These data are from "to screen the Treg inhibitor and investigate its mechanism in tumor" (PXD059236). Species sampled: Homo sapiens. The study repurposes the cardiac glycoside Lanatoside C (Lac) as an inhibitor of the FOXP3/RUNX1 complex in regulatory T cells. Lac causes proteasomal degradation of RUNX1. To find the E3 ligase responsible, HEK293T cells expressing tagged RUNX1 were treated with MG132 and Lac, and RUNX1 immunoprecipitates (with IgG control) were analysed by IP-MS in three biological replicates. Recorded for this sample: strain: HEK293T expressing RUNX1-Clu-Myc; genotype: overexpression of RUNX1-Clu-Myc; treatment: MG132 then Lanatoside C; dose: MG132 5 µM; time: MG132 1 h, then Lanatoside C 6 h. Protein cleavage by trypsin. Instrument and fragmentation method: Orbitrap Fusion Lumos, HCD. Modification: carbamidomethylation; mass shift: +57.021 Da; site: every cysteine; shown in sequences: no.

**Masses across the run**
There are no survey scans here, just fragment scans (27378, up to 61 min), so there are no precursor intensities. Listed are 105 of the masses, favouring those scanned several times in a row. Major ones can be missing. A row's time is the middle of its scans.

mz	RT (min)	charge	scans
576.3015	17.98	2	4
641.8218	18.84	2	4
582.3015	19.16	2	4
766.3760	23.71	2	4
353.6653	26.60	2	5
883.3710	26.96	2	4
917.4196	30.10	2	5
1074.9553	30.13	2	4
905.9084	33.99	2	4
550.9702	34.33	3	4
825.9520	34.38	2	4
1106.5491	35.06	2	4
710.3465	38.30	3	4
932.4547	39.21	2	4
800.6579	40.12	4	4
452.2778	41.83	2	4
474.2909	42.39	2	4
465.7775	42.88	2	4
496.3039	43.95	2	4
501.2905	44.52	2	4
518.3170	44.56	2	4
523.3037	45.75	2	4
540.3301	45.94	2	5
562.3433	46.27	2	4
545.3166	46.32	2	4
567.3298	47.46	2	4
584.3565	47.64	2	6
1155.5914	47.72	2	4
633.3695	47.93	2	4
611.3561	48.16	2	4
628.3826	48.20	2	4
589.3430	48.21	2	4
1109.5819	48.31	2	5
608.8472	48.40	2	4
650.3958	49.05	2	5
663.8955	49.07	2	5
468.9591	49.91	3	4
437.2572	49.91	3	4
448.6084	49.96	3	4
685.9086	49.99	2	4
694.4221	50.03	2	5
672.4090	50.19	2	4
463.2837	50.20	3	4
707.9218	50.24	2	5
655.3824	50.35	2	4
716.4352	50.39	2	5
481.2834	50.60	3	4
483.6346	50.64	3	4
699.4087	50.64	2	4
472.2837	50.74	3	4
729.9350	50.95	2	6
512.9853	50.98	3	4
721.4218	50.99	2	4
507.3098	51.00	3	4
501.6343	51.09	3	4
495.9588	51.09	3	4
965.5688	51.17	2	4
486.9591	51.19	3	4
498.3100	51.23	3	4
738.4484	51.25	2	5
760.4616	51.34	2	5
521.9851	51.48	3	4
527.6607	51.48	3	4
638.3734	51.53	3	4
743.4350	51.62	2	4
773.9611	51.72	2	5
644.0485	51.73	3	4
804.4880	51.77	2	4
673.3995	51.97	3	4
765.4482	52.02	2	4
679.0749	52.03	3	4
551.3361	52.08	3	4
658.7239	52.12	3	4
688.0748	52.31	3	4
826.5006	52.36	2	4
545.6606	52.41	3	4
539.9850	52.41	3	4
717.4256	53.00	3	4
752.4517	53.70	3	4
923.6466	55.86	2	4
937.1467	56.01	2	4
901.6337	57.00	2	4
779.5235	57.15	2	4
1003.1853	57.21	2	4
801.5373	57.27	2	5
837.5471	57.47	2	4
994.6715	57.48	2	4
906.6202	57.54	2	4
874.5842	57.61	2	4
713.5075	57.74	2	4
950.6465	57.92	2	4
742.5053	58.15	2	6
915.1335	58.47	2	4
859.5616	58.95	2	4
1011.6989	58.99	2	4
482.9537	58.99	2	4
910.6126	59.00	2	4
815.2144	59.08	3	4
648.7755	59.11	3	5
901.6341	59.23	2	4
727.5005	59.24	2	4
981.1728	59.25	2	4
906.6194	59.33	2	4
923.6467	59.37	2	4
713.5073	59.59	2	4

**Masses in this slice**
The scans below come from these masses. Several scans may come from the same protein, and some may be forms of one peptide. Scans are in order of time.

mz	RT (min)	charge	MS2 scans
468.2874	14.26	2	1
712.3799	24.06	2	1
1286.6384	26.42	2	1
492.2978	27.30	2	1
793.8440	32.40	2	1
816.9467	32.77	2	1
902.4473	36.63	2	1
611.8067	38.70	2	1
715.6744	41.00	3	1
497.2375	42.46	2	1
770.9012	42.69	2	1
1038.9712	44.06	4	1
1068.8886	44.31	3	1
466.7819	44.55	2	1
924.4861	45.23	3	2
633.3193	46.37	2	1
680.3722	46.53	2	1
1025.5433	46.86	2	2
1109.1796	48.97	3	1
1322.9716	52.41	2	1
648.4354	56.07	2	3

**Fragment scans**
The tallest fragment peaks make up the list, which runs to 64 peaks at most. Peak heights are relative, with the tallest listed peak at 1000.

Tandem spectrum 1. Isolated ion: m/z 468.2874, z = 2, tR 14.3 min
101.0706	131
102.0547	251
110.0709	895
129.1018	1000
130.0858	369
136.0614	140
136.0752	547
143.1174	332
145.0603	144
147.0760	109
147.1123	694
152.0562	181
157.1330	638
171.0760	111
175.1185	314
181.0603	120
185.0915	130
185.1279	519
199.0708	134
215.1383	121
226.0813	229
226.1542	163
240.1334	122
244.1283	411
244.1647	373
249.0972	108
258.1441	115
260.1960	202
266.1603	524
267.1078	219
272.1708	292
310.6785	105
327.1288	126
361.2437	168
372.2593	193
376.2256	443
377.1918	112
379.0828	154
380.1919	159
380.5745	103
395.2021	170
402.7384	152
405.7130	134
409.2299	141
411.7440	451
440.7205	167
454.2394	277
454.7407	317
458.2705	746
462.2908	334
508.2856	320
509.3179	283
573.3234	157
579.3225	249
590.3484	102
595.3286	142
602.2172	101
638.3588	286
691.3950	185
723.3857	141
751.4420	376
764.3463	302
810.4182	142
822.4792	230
Matched peaks: imm(E) (102.0547) | imm(H) (110.0709) | y1-H2O (129.1018) | y1-NH3 (130.0858) | y1 (147.1123) | y2 (260.1960) | b2 (266.1603) | b3-H2O (377.1918) | b3 (395.2021) | b4 (508.2856) | b5 (579.3225)
Top candidate: HKELAPLK - firm
Protein: Dynein regulatory complex subunit 7 (DRC7, Q8IY82)
Probably co-isolated: SGSM(ox)DPSGAHPSVR, 3+, precursor 467.55. Ions: b2 (145.0603) | y1 (175.1185) | y4 (458.2705) | y5 (595.3286) | y7 (723.3857) | y8 (810.4182)

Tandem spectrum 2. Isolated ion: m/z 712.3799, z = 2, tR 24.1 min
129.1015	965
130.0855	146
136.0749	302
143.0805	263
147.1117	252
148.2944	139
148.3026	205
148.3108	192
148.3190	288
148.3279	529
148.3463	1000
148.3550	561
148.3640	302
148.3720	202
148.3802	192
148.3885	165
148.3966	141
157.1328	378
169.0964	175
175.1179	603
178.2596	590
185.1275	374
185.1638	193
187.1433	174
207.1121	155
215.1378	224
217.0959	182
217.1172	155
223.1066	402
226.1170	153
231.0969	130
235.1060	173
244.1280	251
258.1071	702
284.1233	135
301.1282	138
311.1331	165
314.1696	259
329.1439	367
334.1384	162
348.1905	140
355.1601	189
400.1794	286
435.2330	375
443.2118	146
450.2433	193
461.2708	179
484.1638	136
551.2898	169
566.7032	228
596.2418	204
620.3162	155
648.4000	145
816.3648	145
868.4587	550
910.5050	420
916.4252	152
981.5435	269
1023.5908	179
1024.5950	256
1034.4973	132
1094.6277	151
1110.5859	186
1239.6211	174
Matched peaks: a2 (157.1328) | y1 (175.1179) | b2 (185.1275) | b3 (314.1696) | b4 (443.2118) | y10²⁺ (620.3162) | y7 (868.4587) | y8 (981.5435) | y9 (1110.5859) | y10 (1239.6211)
Top candidate: ALEELGEELHKR - good
Protein: Kinesin-like protein KIF7 (KIF7, Q2M1P5)

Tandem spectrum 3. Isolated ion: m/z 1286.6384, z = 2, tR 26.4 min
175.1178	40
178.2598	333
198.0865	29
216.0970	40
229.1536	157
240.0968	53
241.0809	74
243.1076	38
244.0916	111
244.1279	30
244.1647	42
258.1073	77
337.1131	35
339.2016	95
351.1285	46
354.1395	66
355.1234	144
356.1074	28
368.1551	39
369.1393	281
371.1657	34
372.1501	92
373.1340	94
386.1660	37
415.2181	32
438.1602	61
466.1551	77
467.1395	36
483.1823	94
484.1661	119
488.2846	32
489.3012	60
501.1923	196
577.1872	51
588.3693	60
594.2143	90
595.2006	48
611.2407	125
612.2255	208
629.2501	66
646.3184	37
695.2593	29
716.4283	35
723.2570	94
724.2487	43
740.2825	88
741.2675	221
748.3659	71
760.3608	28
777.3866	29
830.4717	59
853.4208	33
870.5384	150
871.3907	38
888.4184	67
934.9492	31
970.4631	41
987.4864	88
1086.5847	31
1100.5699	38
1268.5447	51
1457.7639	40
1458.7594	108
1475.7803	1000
Matched peaks: none made
Top candidate: unknown

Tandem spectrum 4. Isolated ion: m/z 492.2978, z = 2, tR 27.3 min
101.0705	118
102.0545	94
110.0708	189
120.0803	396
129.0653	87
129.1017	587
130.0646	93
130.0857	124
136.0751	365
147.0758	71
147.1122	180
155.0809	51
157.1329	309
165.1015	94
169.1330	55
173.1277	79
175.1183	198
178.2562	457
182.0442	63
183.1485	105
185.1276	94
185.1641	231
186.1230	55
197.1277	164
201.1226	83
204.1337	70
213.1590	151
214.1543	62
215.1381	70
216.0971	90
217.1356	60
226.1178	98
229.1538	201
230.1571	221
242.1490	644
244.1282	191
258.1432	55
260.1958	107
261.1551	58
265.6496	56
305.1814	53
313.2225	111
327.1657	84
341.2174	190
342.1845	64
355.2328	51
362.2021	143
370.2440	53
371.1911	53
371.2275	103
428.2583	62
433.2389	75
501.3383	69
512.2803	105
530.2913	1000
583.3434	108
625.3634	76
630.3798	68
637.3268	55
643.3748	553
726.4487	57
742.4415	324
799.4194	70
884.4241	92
Matched peaks: a1 (101.0705) | y1-H2O (129.1017) | y1-NH3 (130.0857) | y1 (147.1122) | b5²⁺ (265.6496) | b3-NH3 (327.1657) | y3 (341.2174) | b7-NH3²⁺ (362.2021) | b5-H2O (512.2803) | b5 (530.2913) | b6-H2O (625.3634) | b6 (643.3748)
Top candidate: QKSVSIPPK - fair
Protein: Dynein heavy chain domain-containing protein 1 (DNHD1, Q96M86), if the peptide is right

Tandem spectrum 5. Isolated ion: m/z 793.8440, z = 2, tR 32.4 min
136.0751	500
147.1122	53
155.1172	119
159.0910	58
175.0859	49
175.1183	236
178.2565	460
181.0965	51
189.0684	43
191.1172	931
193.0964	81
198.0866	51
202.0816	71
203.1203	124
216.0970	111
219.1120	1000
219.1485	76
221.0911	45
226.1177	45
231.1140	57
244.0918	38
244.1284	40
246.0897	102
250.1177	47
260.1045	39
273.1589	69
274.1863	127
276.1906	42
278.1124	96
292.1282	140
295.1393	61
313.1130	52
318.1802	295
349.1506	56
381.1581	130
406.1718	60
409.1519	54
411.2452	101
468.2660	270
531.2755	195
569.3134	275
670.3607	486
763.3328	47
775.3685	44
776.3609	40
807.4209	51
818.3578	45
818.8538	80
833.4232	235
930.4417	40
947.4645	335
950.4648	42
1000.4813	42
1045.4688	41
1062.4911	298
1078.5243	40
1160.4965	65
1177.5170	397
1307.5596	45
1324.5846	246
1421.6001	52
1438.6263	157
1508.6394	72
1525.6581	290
Matched peaks: none made
Top candidate: unknown

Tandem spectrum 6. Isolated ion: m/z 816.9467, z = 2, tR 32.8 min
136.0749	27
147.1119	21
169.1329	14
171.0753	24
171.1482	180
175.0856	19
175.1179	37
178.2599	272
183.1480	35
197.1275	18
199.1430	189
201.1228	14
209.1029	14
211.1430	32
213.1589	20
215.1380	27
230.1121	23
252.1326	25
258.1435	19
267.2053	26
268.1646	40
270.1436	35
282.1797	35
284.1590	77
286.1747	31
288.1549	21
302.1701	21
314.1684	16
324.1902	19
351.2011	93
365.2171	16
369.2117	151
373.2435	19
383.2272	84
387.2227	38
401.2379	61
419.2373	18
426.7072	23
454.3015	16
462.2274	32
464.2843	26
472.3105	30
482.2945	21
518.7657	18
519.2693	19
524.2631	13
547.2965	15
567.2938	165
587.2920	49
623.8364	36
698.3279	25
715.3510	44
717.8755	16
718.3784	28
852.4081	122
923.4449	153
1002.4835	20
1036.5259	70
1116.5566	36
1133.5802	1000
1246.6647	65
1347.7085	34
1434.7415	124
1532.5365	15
Matched peaks: none made
Top candidate: no confident match

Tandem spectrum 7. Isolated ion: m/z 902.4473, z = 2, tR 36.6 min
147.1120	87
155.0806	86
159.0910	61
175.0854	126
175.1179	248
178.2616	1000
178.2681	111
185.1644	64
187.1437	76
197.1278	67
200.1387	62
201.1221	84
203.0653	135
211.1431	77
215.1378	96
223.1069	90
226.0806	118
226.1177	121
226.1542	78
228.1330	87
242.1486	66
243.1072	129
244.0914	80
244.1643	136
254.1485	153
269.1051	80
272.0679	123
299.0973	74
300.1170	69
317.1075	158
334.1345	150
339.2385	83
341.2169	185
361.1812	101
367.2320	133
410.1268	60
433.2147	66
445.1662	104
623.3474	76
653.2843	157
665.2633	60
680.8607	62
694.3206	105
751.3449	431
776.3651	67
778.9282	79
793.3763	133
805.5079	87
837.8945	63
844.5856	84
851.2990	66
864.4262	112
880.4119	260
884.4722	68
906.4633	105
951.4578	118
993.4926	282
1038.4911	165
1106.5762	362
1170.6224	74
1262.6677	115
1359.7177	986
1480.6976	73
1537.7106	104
Matched peaks: none made
Top candidate: not identified
Some peaks fit a peptide that may have been co-isolated: GGGGSFGYSYGGGSGGGFSASSLGGGFGGGSR, 3+, precursor 902.39. Ions: y1 (175.1179) | y5 (433.2147) | y9 (751.3449) | y10 (864.4262) | y11 (951.4578) | y12 (1038.4911)

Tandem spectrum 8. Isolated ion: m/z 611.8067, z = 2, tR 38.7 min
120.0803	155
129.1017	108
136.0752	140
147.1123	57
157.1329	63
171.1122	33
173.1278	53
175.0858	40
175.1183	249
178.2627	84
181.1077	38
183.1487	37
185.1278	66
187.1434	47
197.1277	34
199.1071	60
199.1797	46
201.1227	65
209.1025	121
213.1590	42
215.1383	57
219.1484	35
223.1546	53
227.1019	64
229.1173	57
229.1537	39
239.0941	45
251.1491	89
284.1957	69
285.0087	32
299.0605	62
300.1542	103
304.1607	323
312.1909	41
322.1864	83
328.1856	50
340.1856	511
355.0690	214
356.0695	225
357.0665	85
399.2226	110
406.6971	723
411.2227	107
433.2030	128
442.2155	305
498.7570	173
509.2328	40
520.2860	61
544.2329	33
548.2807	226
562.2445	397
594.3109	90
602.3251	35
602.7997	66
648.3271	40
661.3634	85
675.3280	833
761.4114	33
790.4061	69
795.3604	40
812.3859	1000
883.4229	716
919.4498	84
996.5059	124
Matched peaks: imm(Y) (136.0752) | y1 (175.1183) | y2 (304.1607) | y3 (433.2030) | a4 (520.2860) | y4-H2O (544.2329) | b4 (548.2807) | y4 (562.2445) | precursor-H2O²⁺ (602.7997) | b5 (661.3634) | y5 (675.3280) | b6 (790.4061) | b7 (919.4498)
Top candidate: QYKQIEEER - tentative; else QYKQEIEER - speculative
These differ by one swap of neighbours.

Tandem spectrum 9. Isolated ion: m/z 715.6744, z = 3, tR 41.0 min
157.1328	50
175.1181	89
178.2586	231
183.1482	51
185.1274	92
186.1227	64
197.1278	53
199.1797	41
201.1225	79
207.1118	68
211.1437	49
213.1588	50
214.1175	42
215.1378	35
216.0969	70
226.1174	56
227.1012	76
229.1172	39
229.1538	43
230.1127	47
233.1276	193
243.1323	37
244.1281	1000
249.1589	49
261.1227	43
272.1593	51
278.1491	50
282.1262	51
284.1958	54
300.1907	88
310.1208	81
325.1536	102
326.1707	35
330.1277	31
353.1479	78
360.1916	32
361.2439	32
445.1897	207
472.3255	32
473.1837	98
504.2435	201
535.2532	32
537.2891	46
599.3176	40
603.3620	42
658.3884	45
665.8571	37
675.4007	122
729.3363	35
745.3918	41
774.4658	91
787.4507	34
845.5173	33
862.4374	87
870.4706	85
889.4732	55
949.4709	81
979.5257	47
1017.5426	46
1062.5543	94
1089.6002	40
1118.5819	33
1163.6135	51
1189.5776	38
Matched peaks: none made
Top candidate: no reliable match

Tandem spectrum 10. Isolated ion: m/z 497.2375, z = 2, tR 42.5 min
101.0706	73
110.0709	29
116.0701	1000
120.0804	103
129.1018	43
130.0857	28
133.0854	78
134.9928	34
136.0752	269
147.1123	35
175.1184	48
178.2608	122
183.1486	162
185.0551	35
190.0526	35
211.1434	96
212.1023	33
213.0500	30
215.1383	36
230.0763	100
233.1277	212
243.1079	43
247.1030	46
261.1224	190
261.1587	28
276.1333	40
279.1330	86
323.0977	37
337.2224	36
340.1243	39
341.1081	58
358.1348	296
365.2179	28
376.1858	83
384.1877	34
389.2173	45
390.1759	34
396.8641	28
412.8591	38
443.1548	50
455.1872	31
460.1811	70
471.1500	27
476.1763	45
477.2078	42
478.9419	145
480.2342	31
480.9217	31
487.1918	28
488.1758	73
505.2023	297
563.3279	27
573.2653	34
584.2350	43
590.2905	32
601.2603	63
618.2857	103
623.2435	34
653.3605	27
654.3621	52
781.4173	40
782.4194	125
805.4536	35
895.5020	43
Matched peaks: y1-H2O (129.1018) | y1-NH3 (130.0857) | y1 (147.1123) | y2 (261.1587) | y3 (376.1858) | a4 (477.2078) | b4-H2O (487.1918) | b4-NH3 (488.1758) | b4 (505.2023) | a5 (590.2905) | b5-NH3 (601.2603) | b5 (618.2857)
Top candidate: KDCTLDNK - good
Protein: Protein-tyrosine kinase 2-beta (PTK2B, Q14289)

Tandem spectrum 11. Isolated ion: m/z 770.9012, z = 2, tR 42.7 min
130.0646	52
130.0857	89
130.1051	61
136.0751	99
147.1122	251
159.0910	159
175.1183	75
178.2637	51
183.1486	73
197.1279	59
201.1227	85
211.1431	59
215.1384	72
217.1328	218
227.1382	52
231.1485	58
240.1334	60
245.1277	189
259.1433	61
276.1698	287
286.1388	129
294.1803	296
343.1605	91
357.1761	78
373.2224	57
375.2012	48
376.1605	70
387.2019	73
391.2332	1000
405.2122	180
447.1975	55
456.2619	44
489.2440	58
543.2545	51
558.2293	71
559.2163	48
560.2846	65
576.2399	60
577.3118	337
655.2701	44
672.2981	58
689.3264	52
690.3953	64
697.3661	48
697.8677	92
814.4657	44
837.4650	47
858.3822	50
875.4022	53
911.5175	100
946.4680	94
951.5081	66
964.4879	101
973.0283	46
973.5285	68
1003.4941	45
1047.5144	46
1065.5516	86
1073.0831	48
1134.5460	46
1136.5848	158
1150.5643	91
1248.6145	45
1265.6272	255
Matched peaks: y1-NH3 (130.0857) | y1 (147.1122) | imm(W) (159.0910) | int(PF-CO) (217.1328) | int(PF) (245.1277) | b2-NH3 (259.1433) | b2 (276.1698) | y2 (294.1803) | y3-H2O (373.2224) | int(NFL) (375.2012) | int(NNF) (376.1605) | b3-H2O (387.2019) | y3 (391.2332) | b3 (405.2122) | int(ANNF) (447.1975) | int(NNFL) (489.2440) | y4-NH3 (560.2846) | y4 (577.3118) | b11-NH3²⁺ (689.3264) | y5 (690.3953) | y11²⁺ (697.3661) | y6 (837.4650) | b8-H2O (946.4680) | y7 (951.5081) | b8 (964.4879) | y8 (1065.5516) | y9 (1136.5848) | b9 (1150.5643) | y10 (1265.6272)
Top candidate: FKEANNFLWPFK - firm
Protein: Large ribosomal subunit protein uL30 (RPL7, P18124)

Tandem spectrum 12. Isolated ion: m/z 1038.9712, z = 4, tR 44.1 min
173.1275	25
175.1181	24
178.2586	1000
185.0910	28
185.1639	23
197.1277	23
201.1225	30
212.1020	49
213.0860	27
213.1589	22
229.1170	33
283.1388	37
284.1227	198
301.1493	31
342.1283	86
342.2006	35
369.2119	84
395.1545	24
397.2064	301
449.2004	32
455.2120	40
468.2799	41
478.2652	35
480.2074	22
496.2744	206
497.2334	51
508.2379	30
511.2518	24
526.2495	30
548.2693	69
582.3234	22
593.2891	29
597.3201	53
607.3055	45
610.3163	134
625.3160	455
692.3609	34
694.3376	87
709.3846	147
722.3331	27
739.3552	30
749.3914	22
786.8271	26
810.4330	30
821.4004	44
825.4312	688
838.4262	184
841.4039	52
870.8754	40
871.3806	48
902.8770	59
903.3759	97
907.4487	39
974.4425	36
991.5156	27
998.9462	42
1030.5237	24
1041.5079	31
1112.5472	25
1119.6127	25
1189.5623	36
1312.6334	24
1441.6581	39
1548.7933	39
Matched peaks: none made
Top candidate: no peptide assigned

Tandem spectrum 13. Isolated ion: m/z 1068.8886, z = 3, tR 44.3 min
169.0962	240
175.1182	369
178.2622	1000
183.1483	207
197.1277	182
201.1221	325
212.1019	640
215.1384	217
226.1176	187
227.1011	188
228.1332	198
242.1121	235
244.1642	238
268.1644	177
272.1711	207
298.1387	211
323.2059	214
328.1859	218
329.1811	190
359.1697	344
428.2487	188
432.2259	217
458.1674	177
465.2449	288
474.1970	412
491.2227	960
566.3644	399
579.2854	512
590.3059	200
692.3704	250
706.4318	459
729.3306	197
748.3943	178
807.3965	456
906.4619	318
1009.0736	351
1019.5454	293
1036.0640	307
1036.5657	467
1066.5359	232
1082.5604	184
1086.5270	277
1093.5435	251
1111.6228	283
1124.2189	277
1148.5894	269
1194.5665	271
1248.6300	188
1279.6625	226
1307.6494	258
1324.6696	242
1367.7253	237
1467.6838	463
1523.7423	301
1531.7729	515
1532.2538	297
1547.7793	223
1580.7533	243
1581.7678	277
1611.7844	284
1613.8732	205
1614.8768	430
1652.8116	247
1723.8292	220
Matched peaks: none made
Top candidate: not identified

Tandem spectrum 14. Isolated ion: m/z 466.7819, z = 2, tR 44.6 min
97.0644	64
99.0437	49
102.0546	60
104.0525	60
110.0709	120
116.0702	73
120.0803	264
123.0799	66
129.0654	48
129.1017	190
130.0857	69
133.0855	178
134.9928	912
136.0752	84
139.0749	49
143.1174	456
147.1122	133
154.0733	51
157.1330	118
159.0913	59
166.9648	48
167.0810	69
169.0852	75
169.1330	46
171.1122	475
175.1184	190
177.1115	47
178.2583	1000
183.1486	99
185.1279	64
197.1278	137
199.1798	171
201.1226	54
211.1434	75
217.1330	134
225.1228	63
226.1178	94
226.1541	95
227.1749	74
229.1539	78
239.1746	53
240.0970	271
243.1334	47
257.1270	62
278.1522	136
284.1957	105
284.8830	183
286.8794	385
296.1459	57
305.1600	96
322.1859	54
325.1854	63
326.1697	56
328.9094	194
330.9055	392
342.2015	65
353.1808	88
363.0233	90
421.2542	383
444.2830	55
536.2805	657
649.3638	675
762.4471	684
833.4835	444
Matched peaks: imm(F) (120.0803) | a2 (143.1174) | b2 (171.1122) | y1 (175.1184) | b3 (284.1957) | y2-NH3 (305.1600) | y2 (322.1859) | y5²⁺ (325.1854) | int(LLD) (342.2015) | y3 (421.2542) | y4 (536.2805) | y5 (649.3638) | y6 (762.4471) | y7 (833.4835)
Top candidate: VALLDVFR - firm
Protein: DNA replication licensing factor MCM3 (MCM3, P25205)

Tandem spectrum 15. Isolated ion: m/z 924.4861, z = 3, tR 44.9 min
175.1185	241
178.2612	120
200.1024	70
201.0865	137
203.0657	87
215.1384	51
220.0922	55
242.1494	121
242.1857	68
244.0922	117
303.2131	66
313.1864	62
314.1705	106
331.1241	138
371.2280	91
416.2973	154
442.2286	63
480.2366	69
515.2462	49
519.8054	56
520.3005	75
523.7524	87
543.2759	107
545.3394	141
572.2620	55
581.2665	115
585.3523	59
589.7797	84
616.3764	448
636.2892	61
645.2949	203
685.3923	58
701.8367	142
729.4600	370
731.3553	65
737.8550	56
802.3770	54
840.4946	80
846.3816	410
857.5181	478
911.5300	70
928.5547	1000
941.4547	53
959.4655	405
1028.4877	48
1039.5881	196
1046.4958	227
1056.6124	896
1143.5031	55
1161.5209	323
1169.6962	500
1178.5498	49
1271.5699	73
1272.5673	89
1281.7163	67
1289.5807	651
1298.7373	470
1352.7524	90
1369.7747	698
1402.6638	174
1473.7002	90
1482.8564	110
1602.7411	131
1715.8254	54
Matched peaks: none made
Top candidate: no reliable match

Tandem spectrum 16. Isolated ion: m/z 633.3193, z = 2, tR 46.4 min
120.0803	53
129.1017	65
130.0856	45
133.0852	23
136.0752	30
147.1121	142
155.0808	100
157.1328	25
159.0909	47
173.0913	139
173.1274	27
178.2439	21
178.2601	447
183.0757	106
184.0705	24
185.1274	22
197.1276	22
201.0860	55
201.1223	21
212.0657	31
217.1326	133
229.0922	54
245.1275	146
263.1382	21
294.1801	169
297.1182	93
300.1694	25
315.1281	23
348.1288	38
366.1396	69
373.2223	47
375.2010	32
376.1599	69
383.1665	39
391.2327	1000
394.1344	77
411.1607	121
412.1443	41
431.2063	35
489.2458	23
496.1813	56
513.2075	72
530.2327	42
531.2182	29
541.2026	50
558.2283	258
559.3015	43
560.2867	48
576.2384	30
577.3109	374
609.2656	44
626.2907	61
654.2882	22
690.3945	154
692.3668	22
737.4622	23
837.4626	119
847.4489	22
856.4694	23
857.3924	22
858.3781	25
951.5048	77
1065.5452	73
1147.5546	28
Relative to scan 11, the neutral mass is about 275.16 Da lighter. Recurring here: that scan's y1, y2, y3, y4, y5, y6, y7 and y8.
Matched peaks: imm(F) (120.0803) | y1-H2O (129.1017) | y1-NH3 (130.0856) | y1 (147.1121) | imm(W) (159.0909) | a2 (173.0913) | b2-H2O (183.0757) | b2 (201.0860) | int(PF-CO) (217.1326) | int(NN) (229.0922) | int(PF) (245.1275) | y2 (294.1801) | b3-H2O (297.1182) | int(LW) (300.1694) | b3 (315.1281) | y3-H2O (373.2223) | int(NFL) (375.2010) | int(NNF) (376.1599) | y3 (391.2327) | b4-H2O (411.1607) | b4-NH3 (412.1443) | int(WPF) (431.2063) | int(NNFL) (489.2458) | b5-H2O (558.2283) | y4-H2O (559.3015) | y4-NH3 (560.2867) | b5 (576.2384) | y4 (577.3109) | y5 (690.3945) | y6 (837.4626) | b7-H2O (857.3924) | b7-NH3 (858.3781) | y7 (951.5048) | y8 (1065.5452)
Top candidate: EANNFLWPFK - firm
Protein: Large ribosomal subunit protein uL30 (RPL7, P18124)

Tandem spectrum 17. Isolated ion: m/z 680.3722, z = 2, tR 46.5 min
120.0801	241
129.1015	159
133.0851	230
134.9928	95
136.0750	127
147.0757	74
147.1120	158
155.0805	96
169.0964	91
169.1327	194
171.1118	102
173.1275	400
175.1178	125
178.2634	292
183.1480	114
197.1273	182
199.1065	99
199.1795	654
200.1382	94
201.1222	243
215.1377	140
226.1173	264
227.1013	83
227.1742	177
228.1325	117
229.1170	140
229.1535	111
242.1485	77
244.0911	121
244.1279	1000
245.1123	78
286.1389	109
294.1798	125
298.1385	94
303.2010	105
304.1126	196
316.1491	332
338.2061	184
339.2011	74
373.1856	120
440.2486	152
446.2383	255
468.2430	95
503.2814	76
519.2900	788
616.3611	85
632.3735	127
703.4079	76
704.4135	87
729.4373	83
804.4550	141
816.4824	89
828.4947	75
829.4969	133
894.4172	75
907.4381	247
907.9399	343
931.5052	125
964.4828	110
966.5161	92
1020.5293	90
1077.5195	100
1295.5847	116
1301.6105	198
Matched peaks: none made
Top candidate: none found

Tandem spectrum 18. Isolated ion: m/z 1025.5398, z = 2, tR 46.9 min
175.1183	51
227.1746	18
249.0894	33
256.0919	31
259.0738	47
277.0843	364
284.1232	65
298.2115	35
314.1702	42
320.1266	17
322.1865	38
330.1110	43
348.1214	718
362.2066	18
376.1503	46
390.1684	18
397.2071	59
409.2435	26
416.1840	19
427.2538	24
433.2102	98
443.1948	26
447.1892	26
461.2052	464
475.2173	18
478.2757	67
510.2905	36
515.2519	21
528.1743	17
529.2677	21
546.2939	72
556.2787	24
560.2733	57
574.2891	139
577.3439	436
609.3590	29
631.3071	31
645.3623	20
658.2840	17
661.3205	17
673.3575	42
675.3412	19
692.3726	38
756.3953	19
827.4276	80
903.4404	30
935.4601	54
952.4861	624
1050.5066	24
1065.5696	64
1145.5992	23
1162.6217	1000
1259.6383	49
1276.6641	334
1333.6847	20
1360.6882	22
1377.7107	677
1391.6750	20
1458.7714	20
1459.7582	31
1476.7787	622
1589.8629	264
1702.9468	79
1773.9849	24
Matched peaks: none made
Top candidate: no confident match

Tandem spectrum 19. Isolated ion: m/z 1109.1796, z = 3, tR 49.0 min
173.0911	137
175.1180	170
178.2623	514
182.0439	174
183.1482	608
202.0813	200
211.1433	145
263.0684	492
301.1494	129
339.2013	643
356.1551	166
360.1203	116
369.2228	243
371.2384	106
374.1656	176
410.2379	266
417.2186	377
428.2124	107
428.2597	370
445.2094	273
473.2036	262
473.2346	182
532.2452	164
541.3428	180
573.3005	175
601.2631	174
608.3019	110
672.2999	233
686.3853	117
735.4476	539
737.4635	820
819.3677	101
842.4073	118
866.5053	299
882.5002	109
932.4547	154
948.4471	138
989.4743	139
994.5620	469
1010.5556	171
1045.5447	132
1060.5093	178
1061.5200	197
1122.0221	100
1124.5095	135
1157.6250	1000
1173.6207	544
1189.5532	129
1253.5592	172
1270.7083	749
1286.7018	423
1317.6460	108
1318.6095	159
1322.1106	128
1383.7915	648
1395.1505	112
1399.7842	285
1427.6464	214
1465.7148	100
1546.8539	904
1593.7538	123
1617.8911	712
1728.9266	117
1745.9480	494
Matched peaks: b2 (173.0911) | y1 (175.1180) | b4-H2O (356.1551) | b4 (374.1656) | y3 (417.2186) | b5 (473.2346) | y4 (532.2452) | y7-CH4SO (842.4073) | y8-CH4SO (989.4743) | y9-CH4SO (1060.5093) | y9-CH4SO+i (1061.5200) | y9 (1124.5095) | y10-CH4SO (1189.5532) | y10 (1253.5592) | y11-CH4SO (1317.6460) | y13-CH4SO (1593.7538)
Top candidate: ATSNVFAMFDQSQIQEFKEAFNM(ox)IDQNR - good
Protein: Myosin regulatory light chain 12A (MYL12A, P19105) (or a close relative)

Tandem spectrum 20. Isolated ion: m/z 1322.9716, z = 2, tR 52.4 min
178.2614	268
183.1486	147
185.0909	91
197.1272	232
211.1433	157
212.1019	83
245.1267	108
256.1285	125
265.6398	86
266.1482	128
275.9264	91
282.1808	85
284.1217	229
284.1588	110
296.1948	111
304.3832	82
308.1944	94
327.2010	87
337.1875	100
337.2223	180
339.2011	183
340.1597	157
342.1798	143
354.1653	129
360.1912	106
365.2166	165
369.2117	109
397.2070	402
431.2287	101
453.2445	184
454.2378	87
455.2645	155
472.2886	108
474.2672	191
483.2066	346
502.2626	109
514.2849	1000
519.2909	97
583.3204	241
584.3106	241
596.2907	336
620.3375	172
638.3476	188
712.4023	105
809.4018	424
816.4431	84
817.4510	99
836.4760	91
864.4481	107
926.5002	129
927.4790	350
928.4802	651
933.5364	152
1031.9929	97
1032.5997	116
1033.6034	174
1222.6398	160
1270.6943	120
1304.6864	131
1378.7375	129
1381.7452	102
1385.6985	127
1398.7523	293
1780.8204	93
Matched peaks: none made
Top candidate: none found

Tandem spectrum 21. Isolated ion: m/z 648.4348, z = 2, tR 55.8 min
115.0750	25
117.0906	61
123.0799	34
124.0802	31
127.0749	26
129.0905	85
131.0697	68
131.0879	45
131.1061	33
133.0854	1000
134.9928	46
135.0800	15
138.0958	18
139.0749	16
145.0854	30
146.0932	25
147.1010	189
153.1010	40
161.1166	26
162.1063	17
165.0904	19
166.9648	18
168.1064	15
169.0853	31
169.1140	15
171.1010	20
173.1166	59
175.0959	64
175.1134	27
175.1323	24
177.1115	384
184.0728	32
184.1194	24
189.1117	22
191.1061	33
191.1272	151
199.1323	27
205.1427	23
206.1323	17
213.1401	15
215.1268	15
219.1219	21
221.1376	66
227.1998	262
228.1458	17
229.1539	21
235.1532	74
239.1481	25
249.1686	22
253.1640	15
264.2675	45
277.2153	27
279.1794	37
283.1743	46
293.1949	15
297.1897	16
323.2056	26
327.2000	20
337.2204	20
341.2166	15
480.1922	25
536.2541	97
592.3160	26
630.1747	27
Matched peaks: none made
Top candidate: no peptide assigned

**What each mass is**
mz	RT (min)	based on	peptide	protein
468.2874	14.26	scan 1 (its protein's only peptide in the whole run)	HKELAPLK	DRC7 (rests on one peptide)
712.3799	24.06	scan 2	ALEELGEELHKR	KIF7
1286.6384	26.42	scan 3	unknown	-
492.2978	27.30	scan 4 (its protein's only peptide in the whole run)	QKSVSIPPK (uncertain)	DNHD1, if the peptide is right (rests on one peptide)
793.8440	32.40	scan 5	unknown	-
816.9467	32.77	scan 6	unknown	-
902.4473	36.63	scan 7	unknown	-
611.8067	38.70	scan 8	QYKQIEEER (only a guess)	-
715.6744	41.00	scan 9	unknown	-
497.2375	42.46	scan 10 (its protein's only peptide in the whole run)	KDCTLDNK	PTK2B (rests on one peptide)
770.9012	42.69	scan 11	FKEANNFLWPFK	RPL7
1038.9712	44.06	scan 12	unknown	-
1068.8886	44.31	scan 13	unknown	-
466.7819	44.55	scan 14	VALLDVFR	MCM3
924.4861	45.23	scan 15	unknown	-
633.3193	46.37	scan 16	EANNFLWPFK	RPL7
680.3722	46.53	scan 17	unknown	-
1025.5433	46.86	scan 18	unknown	-
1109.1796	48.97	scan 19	ATSNVFAMFDQSQIQEFKEAFNM(ox)IDQNR	MYL12A (or a close relative)
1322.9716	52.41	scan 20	unknown	-
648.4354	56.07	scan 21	likely a PEG-type polymer or detergent, in a series 44.026 Da apart in neutral mass	-

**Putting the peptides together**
- Scans 11 and 16: 2 peptides of Large ribosomal subunit protein uL30 (RPL7, P18124). These scans cover residues 201-212 of its 248 residues.